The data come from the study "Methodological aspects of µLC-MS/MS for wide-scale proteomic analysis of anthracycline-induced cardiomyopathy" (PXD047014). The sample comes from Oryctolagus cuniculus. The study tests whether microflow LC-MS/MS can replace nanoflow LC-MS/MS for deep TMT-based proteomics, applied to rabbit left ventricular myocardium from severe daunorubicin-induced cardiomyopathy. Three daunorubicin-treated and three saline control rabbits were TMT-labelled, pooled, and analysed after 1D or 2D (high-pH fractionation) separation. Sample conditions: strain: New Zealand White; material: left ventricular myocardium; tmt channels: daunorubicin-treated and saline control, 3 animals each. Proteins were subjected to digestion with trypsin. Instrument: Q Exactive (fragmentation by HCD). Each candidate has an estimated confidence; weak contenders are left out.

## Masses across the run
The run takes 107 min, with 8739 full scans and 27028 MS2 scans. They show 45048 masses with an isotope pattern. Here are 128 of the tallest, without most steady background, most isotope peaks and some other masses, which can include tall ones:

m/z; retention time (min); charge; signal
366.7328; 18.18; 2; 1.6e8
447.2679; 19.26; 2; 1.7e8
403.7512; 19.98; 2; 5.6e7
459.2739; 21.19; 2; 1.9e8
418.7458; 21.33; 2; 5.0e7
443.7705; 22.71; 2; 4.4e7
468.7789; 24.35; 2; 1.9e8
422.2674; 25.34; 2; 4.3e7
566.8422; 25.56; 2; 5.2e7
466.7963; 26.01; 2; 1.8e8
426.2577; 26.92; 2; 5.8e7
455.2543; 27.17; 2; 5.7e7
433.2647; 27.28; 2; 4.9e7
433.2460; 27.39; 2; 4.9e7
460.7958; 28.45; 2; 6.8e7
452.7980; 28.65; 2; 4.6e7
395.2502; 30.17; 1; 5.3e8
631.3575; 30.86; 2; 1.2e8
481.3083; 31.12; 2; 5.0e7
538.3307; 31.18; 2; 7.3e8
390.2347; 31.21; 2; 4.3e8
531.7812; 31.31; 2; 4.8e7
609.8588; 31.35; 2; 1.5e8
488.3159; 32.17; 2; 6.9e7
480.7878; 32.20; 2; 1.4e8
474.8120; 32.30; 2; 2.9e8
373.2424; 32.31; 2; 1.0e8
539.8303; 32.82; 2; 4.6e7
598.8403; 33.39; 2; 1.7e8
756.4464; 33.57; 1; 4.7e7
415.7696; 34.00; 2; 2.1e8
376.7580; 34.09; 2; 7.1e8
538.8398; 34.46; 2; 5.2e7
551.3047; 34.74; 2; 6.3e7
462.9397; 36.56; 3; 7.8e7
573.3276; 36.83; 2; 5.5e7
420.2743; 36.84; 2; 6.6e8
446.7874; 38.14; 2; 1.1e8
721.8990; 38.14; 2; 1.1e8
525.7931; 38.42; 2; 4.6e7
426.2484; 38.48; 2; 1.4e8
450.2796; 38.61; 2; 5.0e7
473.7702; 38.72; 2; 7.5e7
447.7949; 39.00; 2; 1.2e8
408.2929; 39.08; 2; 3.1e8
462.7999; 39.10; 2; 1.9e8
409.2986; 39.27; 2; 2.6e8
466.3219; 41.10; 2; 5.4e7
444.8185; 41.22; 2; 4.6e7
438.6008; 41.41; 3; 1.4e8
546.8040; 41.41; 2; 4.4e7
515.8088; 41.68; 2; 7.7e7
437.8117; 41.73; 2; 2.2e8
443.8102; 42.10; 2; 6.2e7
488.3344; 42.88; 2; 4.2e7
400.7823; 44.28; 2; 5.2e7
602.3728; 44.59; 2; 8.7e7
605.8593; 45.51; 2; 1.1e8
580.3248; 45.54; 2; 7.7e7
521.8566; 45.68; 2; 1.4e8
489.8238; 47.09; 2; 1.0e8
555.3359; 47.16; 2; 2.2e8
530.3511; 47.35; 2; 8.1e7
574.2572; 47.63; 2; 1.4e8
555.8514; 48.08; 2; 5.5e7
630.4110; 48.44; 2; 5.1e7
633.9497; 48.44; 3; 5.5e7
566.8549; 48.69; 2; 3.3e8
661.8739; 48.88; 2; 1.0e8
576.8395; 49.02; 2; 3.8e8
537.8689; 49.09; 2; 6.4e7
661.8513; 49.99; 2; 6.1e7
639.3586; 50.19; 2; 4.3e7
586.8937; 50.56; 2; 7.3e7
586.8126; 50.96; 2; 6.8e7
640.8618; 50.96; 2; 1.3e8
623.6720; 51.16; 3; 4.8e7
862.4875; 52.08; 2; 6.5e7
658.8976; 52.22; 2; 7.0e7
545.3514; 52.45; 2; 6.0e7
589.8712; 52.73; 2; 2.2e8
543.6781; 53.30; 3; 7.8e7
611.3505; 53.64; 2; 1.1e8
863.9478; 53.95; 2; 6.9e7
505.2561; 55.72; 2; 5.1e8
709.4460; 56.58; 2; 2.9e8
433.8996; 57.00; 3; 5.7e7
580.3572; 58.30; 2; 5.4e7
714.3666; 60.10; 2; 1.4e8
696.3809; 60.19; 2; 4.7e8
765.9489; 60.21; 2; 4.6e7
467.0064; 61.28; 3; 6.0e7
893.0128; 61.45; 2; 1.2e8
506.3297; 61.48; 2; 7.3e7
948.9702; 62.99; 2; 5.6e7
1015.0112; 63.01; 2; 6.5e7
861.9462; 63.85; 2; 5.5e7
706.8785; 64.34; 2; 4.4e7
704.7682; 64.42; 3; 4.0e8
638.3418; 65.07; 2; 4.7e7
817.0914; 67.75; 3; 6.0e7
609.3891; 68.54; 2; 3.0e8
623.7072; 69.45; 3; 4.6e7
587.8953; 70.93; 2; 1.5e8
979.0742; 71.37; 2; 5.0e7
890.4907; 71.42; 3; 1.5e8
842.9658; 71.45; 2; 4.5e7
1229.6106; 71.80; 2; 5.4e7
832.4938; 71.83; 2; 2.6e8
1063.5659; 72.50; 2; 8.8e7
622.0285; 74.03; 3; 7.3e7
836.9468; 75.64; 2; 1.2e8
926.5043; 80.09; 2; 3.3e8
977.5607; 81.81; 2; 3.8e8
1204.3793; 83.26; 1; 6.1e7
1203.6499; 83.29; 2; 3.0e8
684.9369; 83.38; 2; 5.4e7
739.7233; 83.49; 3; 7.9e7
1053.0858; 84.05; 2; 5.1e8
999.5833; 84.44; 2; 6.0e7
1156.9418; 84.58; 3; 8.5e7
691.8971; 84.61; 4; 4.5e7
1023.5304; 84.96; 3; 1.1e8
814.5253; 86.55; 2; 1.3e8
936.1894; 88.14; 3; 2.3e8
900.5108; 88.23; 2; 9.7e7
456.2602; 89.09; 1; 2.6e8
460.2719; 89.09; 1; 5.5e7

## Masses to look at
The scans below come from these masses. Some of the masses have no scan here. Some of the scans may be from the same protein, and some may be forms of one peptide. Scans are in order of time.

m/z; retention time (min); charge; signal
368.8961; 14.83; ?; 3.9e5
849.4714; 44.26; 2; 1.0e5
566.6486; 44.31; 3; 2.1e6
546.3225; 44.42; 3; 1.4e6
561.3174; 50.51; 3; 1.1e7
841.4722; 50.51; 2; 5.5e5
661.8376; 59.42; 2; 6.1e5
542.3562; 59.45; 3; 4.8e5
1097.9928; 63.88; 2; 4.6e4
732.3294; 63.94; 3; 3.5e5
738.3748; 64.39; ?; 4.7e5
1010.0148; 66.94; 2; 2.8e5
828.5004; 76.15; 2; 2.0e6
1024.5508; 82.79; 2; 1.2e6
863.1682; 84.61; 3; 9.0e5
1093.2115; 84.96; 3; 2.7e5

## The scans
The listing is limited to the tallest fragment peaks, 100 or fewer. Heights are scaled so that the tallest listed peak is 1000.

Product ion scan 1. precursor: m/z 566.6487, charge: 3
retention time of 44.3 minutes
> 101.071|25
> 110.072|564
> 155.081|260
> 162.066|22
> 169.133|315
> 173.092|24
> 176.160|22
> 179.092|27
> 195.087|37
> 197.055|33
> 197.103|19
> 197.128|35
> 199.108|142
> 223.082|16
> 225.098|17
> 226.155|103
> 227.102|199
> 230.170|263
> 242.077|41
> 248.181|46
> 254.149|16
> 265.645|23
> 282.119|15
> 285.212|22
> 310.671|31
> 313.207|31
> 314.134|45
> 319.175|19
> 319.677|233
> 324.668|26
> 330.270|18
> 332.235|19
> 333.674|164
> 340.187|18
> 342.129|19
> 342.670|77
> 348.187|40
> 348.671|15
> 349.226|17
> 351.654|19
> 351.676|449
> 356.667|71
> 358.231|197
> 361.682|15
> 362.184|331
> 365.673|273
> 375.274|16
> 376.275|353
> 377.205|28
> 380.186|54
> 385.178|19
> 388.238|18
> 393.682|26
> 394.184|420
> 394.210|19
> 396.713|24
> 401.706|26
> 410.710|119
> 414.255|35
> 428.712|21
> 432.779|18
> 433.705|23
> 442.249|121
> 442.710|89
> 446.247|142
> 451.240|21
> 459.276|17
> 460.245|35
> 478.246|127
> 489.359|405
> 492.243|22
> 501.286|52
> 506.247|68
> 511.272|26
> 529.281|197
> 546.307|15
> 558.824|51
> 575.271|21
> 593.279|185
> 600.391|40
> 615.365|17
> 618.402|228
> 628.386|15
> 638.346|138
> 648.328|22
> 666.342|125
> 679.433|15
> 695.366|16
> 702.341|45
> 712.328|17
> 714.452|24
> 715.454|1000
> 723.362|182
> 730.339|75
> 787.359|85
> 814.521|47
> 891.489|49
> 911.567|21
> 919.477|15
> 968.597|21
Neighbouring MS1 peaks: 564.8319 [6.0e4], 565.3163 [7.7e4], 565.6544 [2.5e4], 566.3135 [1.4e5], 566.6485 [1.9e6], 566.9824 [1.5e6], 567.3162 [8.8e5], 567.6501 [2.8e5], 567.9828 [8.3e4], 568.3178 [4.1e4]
Likeliest peptide: [+229.1629]-M[+15.9949]ESHGPVPEIK[+229.1629] - firm
Source protein: Hydroxysteroid dehydrogenase-like protein 2 (HSDL2, G1TCE9)
Fragment ions: 376.275: y1; 489.359: y2; 618.402: y3; 715.454: y4; 358.231: y4(2+); 814.521: y5; 911.567: y6; 968.597: y7; 377.205: b1; 506.247: b2; 593.279: b3; 730.339: b4; 365.673: b4(2+); 787.359: b5; 394.184: b5(2+); 442.710: b6(2+); 492.243: b7(2+); 600.391: y3-H2O; 349.226: y4-H2O(2+); 442.249: b2-CH4SO; 529.281: b3-CH4SO; 575.271: b3-H2O; 666.342: b4-CH4SO; 712.328: b4-H2O; 356.667: b4-H2O(2+); 723.362: b5-CH4SO; 385.178: b5-H2O(2+); 433.705: b6-H2O(2+); 919.477: b7-CH4SO; 702.341: a4; 155.081: int. GP; 169.133: int. PV-CO; 195.087: int. HG; 197.103: int. SH-CO; 197.128: int. PV; 199.108: int. PE-CO; 225.098: int. SH; 227.102: int. PE; 254.149: int. GPV; 282.119: int. SHG; 340.187: int. PEI; 110.072: H immonium; 230.170: tag ion

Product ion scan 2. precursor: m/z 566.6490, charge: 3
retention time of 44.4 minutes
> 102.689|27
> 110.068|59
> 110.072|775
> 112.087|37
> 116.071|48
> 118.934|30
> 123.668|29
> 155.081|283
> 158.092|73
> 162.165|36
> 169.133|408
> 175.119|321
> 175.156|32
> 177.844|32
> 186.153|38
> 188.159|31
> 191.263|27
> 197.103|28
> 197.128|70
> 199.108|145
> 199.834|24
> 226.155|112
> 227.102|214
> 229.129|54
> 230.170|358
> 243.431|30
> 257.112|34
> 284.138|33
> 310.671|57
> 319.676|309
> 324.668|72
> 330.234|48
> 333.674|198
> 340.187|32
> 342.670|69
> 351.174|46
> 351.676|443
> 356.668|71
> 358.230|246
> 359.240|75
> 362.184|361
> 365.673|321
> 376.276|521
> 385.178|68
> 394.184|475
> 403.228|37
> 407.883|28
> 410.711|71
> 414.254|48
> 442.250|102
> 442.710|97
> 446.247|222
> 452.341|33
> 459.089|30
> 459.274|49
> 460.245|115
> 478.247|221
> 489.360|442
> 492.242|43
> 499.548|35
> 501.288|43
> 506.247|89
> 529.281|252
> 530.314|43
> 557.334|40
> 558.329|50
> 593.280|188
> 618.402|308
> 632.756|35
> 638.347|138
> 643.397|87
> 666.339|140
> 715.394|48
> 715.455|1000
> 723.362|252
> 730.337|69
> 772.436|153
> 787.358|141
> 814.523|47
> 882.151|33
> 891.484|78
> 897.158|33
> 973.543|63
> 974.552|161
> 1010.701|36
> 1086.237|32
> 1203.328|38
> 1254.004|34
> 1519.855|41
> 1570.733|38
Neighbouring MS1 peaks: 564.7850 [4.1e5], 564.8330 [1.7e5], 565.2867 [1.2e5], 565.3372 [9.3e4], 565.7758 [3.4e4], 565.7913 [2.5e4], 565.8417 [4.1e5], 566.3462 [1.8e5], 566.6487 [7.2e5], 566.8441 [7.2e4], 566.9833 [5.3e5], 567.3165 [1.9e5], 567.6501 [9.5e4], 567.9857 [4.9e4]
Same precursor as scan 1 and at about the same time. Shared peaks include that scan's b6(2+), b7(2+), y1, y2, y3, y4, y4(2+) and y5.
Likeliest peptide: [+229.1629]-M[+15.9949]ESHGPVPEIK[+229.1629] - firm
Source protein: Hydroxysteroid dehydrogenase-like protein 2 (HSDL2, G1TCE9)
Fragment ions: 376.276: y1; 489.360: y2; 618.402: y3; 715.455: y4; 358.230: y4(2+); 814.523: y5; 506.247: b2; 593.280: b3; 730.337: b4; 365.673: b4(2+); 787.358: b5; 394.184: b5(2+); 442.710: b6(2+); 492.242: b7(2+); 442.250: b2-CH4SO; 529.281: b3-CH4SO; 666.339: b4-CH4SO; 356.668: b4-H2O(2+); 723.362: b5-CH4SO; 385.178: b5-H2O(2+); 155.081: int. GP; 169.133: int. PV-CO; 197.128: int. PV; 199.108: int. PE-CO; 227.102: int. PE; 340.187: int. PEI; 110.072: H immonium; 230.170: tag ion

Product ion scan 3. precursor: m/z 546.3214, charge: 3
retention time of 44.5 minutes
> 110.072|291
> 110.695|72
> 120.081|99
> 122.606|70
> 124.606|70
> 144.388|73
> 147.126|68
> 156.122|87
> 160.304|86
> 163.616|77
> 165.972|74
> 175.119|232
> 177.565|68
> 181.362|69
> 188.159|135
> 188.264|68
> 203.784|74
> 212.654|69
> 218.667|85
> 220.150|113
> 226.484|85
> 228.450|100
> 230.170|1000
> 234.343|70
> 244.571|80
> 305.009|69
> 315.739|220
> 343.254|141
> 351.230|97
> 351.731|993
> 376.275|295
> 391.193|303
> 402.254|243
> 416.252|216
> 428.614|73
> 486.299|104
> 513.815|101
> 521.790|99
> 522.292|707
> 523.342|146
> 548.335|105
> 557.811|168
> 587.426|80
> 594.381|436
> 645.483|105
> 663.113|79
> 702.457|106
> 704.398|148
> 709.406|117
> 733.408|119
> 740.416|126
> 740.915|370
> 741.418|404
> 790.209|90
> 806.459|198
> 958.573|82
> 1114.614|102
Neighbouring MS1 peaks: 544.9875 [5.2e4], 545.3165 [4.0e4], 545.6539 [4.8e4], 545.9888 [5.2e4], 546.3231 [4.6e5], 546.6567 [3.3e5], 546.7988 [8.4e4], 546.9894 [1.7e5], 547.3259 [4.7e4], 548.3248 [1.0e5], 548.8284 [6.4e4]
Likeliest peptide: [+229.1629]-K[+229.1629]DEPDAFK[+229.1629] - firm
Source protein: Prolyl 4-hydroxylase subunit alpha-1 (P4HA1, G1SXT7)
Fragment ions: 376.275: y1; 523.342: y2; 594.381: y3; 709.406: y4; 806.459: y5; 587.426: b1; 702.457: b2; 351.731: b2(2+); 416.252: b3(2+); 522.292: b5(2+); 1114.614: b6; 557.811: b6(2+); 120.081: F immonium; 230.170: tag ion

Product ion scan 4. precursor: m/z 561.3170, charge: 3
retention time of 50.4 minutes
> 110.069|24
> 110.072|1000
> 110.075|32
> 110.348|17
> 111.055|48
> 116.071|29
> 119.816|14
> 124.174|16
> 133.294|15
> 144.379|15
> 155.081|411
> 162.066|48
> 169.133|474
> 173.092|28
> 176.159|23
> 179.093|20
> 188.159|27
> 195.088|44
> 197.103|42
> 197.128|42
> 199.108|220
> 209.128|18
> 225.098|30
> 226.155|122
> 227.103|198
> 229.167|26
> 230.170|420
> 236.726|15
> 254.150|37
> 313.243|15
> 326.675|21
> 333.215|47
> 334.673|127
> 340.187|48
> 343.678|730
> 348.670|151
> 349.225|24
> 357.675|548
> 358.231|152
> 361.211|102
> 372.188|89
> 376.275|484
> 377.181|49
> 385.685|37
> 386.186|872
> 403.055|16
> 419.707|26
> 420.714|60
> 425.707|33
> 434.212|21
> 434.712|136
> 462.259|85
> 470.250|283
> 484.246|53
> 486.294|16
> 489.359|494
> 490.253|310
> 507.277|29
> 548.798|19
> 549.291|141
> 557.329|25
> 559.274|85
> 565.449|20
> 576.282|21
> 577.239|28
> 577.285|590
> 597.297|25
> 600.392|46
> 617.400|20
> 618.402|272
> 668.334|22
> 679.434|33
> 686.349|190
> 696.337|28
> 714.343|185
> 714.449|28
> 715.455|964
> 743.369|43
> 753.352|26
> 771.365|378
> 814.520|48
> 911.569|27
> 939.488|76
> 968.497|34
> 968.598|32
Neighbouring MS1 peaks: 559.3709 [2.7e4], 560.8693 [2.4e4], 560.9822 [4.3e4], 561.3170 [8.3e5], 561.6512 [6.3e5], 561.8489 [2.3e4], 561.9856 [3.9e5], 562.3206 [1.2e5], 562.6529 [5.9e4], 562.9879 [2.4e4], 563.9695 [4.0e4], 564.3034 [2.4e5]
Compared with scan 1, this peptide measures about 16.00 Da lighter. Shared peaks include that scan's y1, y2, y3, y4, y4(2+), y5, y6 and y7. Shifted by that mass, divided by the ion's charge: scan 1's b1 to 361.211, b2 to 490.253, b3 to 577.285, b4 to 714.343, b4(2+) to 357.675.
Likeliest peptide: [+229.1629]-MESHGPVPEIK[+229.1629] - firm
Source protein: Hydroxysteroid dehydrogenase-like protein 2 (HSDL2, G1TCE9)
Fragment ions: 376.275: y1; 489.359: y2; 618.402: y3; 715.455: y4; 358.231: y4(2+); 814.520: y5; 911.569: y6; 968.598: y7; 361.211: b1; 490.253: b2; 577.285: b3; 714.343: b4; 357.675: b4(2+); 771.365: b5; 386.186: b5(2+); 434.712: b6(2+); 484.246: b7(2+); 597.297: b9(2+); 600.392: y3-H2O; 349.225: y4-H2O(2+); 559.274: b3-H2O; 696.337: b4-H2O; 348.670: b4-H2O(2+); 753.352: b5-H2O; 377.181: b5-H2O(2+); 425.707: b6-H2O(2+); 333.215: a1; 462.259: a2; 549.291: a3; 686.349: a4; 743.369: a5; 155.081: int. GP; 169.133: int. PV-CO; 195.088: int. HG; 197.103: int. SH-CO; 197.128: int. PV; 199.108: int. PE-CO; 225.098: int. SH; 227.103: int. PE; 254.150: int. GPV; 340.187: int. PEI; 110.072: H immonium; 230.170: tag ion

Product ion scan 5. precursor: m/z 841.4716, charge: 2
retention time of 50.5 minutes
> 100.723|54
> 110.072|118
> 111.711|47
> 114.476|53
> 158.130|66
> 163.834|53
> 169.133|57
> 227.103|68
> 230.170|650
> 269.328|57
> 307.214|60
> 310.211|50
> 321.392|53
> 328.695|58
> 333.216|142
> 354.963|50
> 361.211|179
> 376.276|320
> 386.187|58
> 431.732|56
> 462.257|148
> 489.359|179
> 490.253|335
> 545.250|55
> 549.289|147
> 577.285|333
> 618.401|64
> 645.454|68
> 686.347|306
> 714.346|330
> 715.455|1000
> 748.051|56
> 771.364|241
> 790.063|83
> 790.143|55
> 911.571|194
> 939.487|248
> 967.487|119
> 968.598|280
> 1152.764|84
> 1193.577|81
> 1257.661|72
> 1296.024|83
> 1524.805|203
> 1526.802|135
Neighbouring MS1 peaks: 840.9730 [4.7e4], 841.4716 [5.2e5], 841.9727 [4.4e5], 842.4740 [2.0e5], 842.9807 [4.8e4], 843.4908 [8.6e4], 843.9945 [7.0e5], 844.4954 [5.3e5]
The same neutral mass as scan 4, in a different charge state and at about the same time. The peaks in common include that scan's b5, b5(2+), y1, y2, y3, y4, y6 and y7.
Likeliest peptide: [+229.1629]-MESHGPVPEIK[+229.1629] - firm
Source protein: Hydroxysteroid dehydrogenase-like protein 2 (HSDL2, G1TCE9)
Fragment ions: 376.276: y1; 489.359: y2; 618.401: y3; 715.455: y4; 911.571: y6; 968.598: y7; 361.211: b1; 490.253: b2; 577.285: b3; 714.346: b4; 771.364: b5; 386.187: b5(2+); 967.487: b7; 1193.577: b9; 333.216: a1; 462.257: a2; 549.289: a3; 686.347: a4; 939.487: a7; 227.103: int. PE; 110.072: H immonium; 230.170: tag ion

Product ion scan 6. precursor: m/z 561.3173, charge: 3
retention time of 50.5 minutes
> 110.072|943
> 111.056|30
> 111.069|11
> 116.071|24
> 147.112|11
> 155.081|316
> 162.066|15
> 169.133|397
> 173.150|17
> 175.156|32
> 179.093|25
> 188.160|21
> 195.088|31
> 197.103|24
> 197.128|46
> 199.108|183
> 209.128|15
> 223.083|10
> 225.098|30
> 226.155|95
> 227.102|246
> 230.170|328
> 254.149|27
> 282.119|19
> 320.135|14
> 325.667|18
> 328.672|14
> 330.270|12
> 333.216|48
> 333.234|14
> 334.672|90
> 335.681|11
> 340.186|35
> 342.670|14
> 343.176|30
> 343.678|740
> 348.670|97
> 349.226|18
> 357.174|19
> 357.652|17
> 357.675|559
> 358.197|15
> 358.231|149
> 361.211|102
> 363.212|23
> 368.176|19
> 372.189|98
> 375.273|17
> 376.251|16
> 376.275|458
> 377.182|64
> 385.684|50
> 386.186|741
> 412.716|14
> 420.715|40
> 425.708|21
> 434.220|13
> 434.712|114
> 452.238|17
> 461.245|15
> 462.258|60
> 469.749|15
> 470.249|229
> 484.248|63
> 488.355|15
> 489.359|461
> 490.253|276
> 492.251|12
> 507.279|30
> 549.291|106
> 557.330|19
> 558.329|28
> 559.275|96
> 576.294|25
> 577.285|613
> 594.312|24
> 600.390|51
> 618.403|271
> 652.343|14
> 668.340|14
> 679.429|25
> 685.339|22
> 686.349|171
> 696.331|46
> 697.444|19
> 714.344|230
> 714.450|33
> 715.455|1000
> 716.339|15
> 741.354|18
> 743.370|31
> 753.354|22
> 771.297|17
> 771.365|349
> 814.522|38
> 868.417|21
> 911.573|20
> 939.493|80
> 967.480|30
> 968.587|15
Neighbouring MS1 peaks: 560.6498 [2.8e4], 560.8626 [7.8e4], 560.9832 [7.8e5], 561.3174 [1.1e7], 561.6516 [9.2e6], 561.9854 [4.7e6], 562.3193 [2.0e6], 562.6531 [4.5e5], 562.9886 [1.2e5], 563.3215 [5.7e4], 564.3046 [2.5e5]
Same precursor as scan 4 and at about the same time. Recurring here: that scan's b7(2+), y1, y2, y3, y4, y4(2+), y5 and y6.
Likeliest peptide: [+229.1629]-MESHGPVPEIK[+229.1629] - firm
Source protein: Hydroxysteroid dehydrogenase-like protein 2 (HSDL2, G1TCE9)
Fragment ions: 376.275: y1; 489.359: y2; 618.403: y3; 715.455: y4; 358.231: y4(2+); 814.522: y5; 911.573: y6; 361.211: b1; 490.253: b2; 577.285: b3; 714.344: b4; 357.675: b4(2+); 771.365: b5; 386.186: b5(2+); 868.417: b6; 434.712: b6(2+); 967.480: b7; 484.248: b7(2+); 600.390: y3-H2O; 697.444: y4-H2O; 349.226: y4-H2O(2+); 559.275: b3-H2O; 696.331: b4-H2O; 348.670: b4-H2O(2+); 753.354: b5-H2O; 377.182: b5-H2O(2+); 425.708: b6-H2O(2+); 333.216: a1; 462.258: a2; 549.291: a3; 686.349: a4; 743.370: a5; 939.493: a7; 155.081: int. GP; 169.133: int. PV-CO; 195.088: int. HG; 197.103: int. SH-CO; 197.128: int. PV; 199.108: int. PE-CO; 225.098: int. SH; 227.102: int. PE; 254.149: int. GPV; 282.119: int. SHG; 340.186: int. PEI; 110.072: H immonium; 230.170: tag ion

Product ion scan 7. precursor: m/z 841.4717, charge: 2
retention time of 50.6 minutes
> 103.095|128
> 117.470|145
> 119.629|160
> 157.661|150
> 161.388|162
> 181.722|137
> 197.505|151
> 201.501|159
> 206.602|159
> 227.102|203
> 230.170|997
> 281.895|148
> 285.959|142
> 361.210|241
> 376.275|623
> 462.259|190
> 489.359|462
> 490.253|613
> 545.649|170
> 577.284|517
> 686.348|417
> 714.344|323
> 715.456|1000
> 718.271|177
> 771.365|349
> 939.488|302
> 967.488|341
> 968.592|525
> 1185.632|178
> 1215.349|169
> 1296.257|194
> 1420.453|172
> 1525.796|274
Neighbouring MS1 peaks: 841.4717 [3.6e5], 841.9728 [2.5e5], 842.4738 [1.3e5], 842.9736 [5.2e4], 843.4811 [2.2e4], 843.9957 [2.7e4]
The same precursor as scan 5 and at about the same time. Shared peaks include that scan's b3, b4, b5, b7, y1, y2, y4 and y7.
Likeliest peptide: [+229.1629]-MESHGPVPEIK[+229.1629] - firm
Source protein: Hydroxysteroid dehydrogenase-like protein 2 (HSDL2, G1TCE9)
Fragment ions: 376.275: y1; 489.359: y2; 715.456: y4; 968.592: y7; 361.210: b1; 490.253: b2; 577.284: b3; 714.344: b4; 771.365: b5; 967.488: b7; 462.259: a2; 686.348: a4; 939.488: a7; 227.102: int. PE; 230.170: tag ion

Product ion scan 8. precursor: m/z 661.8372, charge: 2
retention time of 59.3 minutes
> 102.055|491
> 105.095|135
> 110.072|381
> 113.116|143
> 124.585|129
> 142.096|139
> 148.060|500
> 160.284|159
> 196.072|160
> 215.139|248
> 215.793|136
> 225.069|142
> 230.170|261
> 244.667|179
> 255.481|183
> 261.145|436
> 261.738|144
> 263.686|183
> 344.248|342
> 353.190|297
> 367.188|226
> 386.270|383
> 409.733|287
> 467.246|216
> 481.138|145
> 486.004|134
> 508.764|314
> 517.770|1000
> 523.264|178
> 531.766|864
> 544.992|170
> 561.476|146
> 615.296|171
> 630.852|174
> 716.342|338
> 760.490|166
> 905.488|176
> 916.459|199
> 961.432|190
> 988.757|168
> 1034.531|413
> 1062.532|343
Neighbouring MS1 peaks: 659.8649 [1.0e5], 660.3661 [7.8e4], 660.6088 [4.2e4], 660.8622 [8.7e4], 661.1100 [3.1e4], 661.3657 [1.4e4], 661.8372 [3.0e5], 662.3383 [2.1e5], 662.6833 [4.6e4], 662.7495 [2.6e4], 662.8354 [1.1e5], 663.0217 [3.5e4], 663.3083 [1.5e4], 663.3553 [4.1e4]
Likeliest peptide: [+229.1629]-RPC[+45.9877]TLSELE - good
Source protein: Prolyl 4-hydroxylase subunit alpha-1 (P4HA1, G1SXT7)
Fragment ions: 148.060: y1; 261.145: y2; 386.270: b1; 367.188: b4(2+); 467.246: b6(2+); 1062.532: b7; 531.766: b7(2+); 615.296: b3-NH3; 716.342: b4-NH3; 916.459: b6-NH3; 1034.531: a7; 102.055: E immonium; 230.170: tag ion

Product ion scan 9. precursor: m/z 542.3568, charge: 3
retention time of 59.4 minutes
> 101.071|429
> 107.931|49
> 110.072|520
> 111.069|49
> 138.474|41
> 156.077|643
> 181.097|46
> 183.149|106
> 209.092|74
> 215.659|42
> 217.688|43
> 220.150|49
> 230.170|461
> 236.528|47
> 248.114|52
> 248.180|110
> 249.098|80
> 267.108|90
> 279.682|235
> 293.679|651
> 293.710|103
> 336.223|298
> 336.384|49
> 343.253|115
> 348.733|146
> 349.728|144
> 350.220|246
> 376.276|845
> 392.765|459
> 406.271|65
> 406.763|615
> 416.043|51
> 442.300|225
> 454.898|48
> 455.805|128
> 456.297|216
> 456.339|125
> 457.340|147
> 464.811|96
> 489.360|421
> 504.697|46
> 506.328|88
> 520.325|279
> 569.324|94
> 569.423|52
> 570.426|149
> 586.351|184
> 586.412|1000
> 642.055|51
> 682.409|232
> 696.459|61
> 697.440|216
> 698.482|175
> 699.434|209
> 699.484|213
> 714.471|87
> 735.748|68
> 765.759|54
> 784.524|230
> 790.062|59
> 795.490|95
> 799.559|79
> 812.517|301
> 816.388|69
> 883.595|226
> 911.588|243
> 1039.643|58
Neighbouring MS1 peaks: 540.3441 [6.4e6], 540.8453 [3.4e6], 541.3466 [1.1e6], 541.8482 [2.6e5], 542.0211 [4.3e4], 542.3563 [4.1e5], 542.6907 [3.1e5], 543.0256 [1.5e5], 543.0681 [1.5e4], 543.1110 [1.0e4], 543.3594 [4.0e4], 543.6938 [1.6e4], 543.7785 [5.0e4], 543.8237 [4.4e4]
Likeliest peptide: [+229.1629]-RAEILVQPLK[+229.1629] - firm
Source protein: MAGUK p55 subfamily member 7 (MPP7, U3KP89)
Fragment ions: 376.276: y1; 489.360: y2; 586.412: y3; 293.710: y3(2+); 714.471: y4; 586.351: b3; 293.679: b3(2+); 699.434: b4; 350.220: b4(2+); 812.517: b5; 406.763: b5(2+); 911.588: b6; 456.297: b6(2+); 1039.643: b7; 520.325: b7(2+); 696.459: y4-H2O; 697.440: y4-NH3; 220.150: b2-H2O(2+); 569.324: b3-NH3; 682.409: b4-NH3; 795.490: b5-NH3; 784.524: a5; 883.595: a6; 101.071: Q immonium; 230.170: tag ion

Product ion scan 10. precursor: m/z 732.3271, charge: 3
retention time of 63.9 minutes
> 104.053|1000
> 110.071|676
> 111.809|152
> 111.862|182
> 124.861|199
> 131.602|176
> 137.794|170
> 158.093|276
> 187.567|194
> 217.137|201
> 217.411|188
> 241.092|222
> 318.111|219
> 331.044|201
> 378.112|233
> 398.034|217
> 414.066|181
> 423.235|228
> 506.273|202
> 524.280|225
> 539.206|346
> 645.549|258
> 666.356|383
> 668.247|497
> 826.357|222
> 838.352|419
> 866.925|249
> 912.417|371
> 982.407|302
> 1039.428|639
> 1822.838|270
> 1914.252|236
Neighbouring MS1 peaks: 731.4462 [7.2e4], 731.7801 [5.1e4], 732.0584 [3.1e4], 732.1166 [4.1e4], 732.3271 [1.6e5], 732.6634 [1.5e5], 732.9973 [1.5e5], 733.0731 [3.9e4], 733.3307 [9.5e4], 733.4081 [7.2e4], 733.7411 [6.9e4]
Likeliest peptide: TAIHTAAMDMLGGSGIESQC[+45.9877]R - good
Source protein: Hydroxysteroid dehydrogenase-like protein 2 (HSDL2, G1TCE9)
Fragment ions: 539.206: y4; 668.247: y5; 838.352: y7; 982.407: y9; 1039.428: y10; 423.235: b4; 524.280: b5; 666.356: b7; 912.417: b9; 158.093: y1-NH3; 506.273: b5-H2O; 318.111: int. AMD; 378.112: int. MDM; 104.053: M immonium; 110.071: H immonium

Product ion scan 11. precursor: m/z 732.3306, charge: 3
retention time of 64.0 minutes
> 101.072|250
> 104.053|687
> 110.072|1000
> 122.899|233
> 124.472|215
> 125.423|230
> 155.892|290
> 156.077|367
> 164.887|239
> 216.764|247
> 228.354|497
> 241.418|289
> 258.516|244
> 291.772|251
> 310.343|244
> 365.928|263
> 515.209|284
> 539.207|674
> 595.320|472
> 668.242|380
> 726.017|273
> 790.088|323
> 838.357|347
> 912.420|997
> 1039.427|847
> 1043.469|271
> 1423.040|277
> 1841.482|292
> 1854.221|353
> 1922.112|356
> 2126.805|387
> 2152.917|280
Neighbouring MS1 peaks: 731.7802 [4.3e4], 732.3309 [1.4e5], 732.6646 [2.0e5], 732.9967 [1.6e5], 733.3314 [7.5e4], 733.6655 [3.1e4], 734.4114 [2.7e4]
The same precursor as scan 10 and at about the same time. Shared peaks include that scan's b9, y4, y5, y7 and y10.
Likeliest peptide: TAIHTAAMDMLGGSGIESQC[+45.9877]R - good
Source protein: Hydroxysteroid dehydrogenase-like protein 2 (HSDL2, G1TCE9)
Fragment ions: 539.207: y4; 668.242: y5; 838.357: y7; 1039.427: y10; 595.320: b6; 912.420: b9; 1043.469: b10; 101.072: Q immonium; 104.053: M immonium; 110.072: H immonium

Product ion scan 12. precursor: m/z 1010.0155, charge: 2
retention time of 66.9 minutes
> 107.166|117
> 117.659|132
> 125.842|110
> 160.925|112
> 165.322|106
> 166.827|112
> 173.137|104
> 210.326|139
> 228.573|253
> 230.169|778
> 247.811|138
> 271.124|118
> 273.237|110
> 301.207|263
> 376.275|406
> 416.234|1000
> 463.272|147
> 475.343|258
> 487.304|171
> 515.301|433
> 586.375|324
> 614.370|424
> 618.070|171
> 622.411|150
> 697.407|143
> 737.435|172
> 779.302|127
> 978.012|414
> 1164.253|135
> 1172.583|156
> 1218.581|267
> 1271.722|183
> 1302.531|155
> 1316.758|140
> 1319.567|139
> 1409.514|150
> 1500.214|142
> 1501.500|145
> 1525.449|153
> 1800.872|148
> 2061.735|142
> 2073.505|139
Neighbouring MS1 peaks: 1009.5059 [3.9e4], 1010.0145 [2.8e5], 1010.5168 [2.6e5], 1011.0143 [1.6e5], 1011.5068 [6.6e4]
Likeliest peptide: [+229.1629]-ADVVMSM[+15.9949]STDDFVK[+229.1629] - tentative; or [+229.1629]-ADVVM[+15.9949]SMSTDDFVK[+229.1629] - tentative
Source protein: Hydroxysteroid dehydrogenase-like protein 2 (HSDL2, G1TCE9)
Fragment ions (first sequence): 376.275: y1; 475.343: y2; 622.411: y3; 737.435: y4; 301.207: b1; 416.234: b2; 515.301: b3; 614.370: b4; 1218.581: b10-CH4SO; 487.304: a3; 586.375: a4; 978.012: precursor-CH4SO(2+); 230.169: tag ion

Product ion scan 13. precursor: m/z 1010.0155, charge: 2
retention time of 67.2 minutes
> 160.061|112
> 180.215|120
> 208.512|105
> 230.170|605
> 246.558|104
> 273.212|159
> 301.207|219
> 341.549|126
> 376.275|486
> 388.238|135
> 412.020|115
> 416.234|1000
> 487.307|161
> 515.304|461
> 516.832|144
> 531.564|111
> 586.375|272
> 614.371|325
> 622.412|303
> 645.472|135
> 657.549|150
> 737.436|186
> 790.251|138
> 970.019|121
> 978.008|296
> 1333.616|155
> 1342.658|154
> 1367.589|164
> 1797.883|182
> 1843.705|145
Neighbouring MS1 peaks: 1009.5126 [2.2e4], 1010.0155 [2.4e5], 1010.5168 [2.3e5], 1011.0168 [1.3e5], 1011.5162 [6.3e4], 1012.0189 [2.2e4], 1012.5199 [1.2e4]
Likeliest peptide: [+229.1629]-ADVVM[+15.9949]SMSTDDFVK[+229.1629] - tentative; or [+229.1629]-ADVVMSM[+15.9949]STDDFVK[+229.1629] - tentative
Source protein: Hydroxysteroid dehydrogenase-like protein 2 (HSDL2, G1TCE9)
Fragment ions (first sequence): 376.275: y1; 622.412: y3; 737.436: y4; 301.207: b1; 416.234: b2; 515.304: b3; 614.371: b4; 1333.616: b11-CH4SO; 273.212: a1; 388.238: a2; 487.307: a3; 586.375: a4; 978.008: precursor-CH4SO(2+); 230.170: tag ion

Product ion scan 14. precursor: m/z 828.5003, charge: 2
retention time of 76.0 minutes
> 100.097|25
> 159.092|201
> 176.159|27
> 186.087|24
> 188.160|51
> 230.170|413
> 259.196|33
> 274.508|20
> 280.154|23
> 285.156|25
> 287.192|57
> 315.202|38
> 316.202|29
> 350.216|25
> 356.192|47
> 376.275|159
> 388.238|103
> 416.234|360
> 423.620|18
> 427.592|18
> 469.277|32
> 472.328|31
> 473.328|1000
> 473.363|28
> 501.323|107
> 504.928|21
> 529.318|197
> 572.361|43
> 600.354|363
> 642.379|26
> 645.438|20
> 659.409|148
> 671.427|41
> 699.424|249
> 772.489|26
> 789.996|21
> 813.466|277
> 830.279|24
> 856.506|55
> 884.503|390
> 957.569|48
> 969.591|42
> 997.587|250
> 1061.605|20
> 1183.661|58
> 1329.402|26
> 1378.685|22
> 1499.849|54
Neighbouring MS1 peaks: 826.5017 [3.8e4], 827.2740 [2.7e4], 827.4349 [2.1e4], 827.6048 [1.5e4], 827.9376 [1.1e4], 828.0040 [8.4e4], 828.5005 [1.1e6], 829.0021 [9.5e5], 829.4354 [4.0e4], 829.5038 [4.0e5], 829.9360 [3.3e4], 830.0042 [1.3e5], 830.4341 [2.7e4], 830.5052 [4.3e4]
Likeliest peptide: [+229.1629]-GEIAVNALWPK[+229.1629] - firm
Source protein: Hydroxysteroid dehydrogenase-like protein 2 (HSDL2, G1TCE9)
Fragment ions: 376.275: y1; 473.328: y2; 659.409: y3; 772.489: y4; 957.569: y6; 287.192: b1; 416.234: b2; 529.318: b3; 600.354: b4; 699.424: b5; 813.466: b6; 884.503: b7; 997.587: b8; 1183.661: b9; 642.379: y3-NH3; 259.196: a1; 388.238: a2; 501.323: a3; 572.361: a4; 671.427: a5; 856.506: a7; 969.591: a8; 186.087: int. NA; 285.156: int. AVN; 356.192: int. AVNA; 159.092: W immonium; 230.170: tag ion

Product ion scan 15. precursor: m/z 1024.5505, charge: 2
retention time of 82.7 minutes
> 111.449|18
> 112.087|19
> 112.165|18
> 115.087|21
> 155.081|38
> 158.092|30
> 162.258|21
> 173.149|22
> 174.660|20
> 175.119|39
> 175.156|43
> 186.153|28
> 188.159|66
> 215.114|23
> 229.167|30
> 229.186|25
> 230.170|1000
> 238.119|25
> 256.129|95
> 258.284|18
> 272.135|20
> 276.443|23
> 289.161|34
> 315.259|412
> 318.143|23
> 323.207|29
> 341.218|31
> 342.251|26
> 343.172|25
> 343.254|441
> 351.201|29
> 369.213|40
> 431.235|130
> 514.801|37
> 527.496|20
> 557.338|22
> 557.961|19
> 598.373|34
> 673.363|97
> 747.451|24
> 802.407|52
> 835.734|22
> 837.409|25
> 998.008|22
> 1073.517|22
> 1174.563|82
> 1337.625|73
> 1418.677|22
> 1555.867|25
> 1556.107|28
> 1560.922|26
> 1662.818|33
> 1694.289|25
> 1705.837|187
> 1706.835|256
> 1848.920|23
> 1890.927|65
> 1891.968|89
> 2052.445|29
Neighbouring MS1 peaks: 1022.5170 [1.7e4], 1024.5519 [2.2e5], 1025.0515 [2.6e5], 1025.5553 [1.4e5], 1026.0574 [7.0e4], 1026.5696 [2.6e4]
Likeliest peptide: [+229.1629]-LPGTIYTAAEEIEAAGGR - firm
Source protein: Hydroxysteroid dehydrogenase-like protein 2 (HSDL2, G1TCE9)
Fragment ions: 175.119: y1; 289.161: y3; 431.235: y5; 673.363: y7; 802.407: y8; 1073.517: y11; 1174.563: y12; 1337.625: y13; 1705.837: y17; 343.254: b1; 598.373: b4; 158.092: y1-NH3; 215.114: y2-NH3; 272.135: y3-NH3; 343.172: y4-NH3; 315.259: a1; 155.081: int. PG; 238.119: int. PGT-H2O; 256.129: int. PGT; 369.213: int. PGTI; 112.087: R-NH3 immonium; 230.170: tag ion; 1706.835: y17 isotope

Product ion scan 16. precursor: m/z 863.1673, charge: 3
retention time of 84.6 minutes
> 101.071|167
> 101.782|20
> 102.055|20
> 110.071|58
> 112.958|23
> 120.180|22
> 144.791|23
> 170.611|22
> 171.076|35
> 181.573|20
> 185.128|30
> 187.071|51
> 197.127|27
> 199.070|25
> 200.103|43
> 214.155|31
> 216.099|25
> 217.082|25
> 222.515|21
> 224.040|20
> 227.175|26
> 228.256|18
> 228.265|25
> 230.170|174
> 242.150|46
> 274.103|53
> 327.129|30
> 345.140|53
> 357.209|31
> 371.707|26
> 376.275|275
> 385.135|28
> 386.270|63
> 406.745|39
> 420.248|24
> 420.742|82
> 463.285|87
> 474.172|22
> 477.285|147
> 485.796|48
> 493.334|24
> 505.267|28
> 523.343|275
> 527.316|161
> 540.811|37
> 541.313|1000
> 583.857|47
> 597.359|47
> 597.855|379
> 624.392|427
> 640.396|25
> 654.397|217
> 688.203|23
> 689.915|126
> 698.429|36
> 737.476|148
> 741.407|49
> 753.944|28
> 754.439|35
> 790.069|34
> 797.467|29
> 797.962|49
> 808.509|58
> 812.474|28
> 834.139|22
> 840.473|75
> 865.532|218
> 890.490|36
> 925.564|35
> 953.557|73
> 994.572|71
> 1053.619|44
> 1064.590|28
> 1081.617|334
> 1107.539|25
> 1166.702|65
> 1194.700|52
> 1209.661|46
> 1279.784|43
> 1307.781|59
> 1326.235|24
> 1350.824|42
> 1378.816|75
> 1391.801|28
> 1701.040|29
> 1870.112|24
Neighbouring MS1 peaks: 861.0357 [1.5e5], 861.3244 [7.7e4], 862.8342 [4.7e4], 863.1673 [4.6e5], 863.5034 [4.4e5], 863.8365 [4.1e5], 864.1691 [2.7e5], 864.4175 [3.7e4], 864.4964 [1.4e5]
Likeliest peptide: [+229.1629]-RPEEVIQILAQSEGAITFK[+229.1629] - firm
Source protein: MAGUK p55 subfamily member 7 (MPP7, U3KP89)
Fragment ions: 376.275: y1; 523.343: y2; 624.392: y3; 737.476: y4; 808.509: y5; 865.532: y6; 994.572: y7; 1209.661: y9; 386.270: b1; 741.407: b4; 840.473: b5; 420.742: b5(2+); 953.557: b6; 477.285: b6(2+); 1081.617: b7; 541.313: b7(2+); 1194.700: b8; 597.855: b8(2+); 1307.781: b9; 654.397: b9(2+); 1378.816: b10; 689.915: b10(2+); 753.944: b11(2+); 797.467: b12(2+); 890.490: b14(2+); 1064.590: b7-NH3; 925.564: a6; 1053.619: a7; 1166.702: a8; 1279.784: a9; 1350.824: a10; 185.128: int. LA; 187.071: int. EG; 199.070: int. SE-H2O; 200.103: int. AQ; 214.155: int. IQ-CO; 216.099: int. QS; 217.082: int. SE; 227.175: int. IL; 242.150: int. IQ; 274.103: int. SEG; 327.129: int. QSE-H2O; 345.140: int. QSE; 101.071: Q immonium; 102.055: E immonium; 230.170: tag ion; 754.439: b11(2+) isotope; 797.962: b12(2+) isotope

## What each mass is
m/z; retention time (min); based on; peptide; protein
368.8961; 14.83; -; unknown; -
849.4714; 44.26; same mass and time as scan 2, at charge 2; [+229.1629]-M[+15.9949]ESHGPVPEIK[+229.1629]; HSDL2
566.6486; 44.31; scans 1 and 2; [+229.1629]-M[+15.9949]ESHGPVPEIK[+229.1629]; HSDL2
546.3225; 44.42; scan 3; [+229.1629]-K[+229.1629]DEPDAFK[+229.1629]; P4HA1
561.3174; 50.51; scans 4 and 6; [+229.1629]-MESHGPVPEIK[+229.1629]; HSDL2
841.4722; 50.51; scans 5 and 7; [+229.1629]-MESHGPVPEIK[+229.1629]; HSDL2
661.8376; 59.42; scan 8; [+229.1629]-RPC[+45.9877]TLSELE; P4HA1
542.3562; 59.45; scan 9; [+229.1629]-RAEILVQPLK[+229.1629]; MPP7
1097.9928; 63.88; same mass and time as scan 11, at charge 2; TAIHTAAMDMLGGSGIESQC[+45.9877]R; HSDL2
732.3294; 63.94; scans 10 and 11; TAIHTAAMDMLGGSGIESQC[+45.9877]R; HSDL2
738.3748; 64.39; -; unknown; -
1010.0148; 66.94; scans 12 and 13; [+229.1629]-ADVVM[+15.9949]SMSTDDFVK[+229.1629] (site uncertain); HSDL2
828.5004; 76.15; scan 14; [+229.1629]-GEIAVNALWPK[+229.1629]; HSDL2
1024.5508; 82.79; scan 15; [+229.1629]-LPGTIYTAAEEIEAAGGR; HSDL2
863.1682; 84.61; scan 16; [+229.1629]-RPEEVIQILAQSEGAITFK[+229.1629]; MPP7
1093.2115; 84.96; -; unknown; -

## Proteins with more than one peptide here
- Scans 1, 2, 4, 5, 6, 7, 10, 11, 12, 13, 14 and 15: 5 peptides of Hydroxysteroid dehydrogenase-like protein 2 (HSDL2, G1TCE9). These scans cover residues 50-67, 188-219, 285-295 and 366-379 of its 419 residues.
- Scans 3 and 8: 2 peptides of Prolyl 4-hydroxylase subunit alpha-1 (P4HA1, G1SXT7). These scans cover residues 435-442 and 526-534 of its 534 residues.
- Scans 9 and 16: 2 peptides of MAGUK p55 subfamily member 7 (MPP7, U3KP89). These scans cover residues 197-215 and 302-311 of its 589 residues.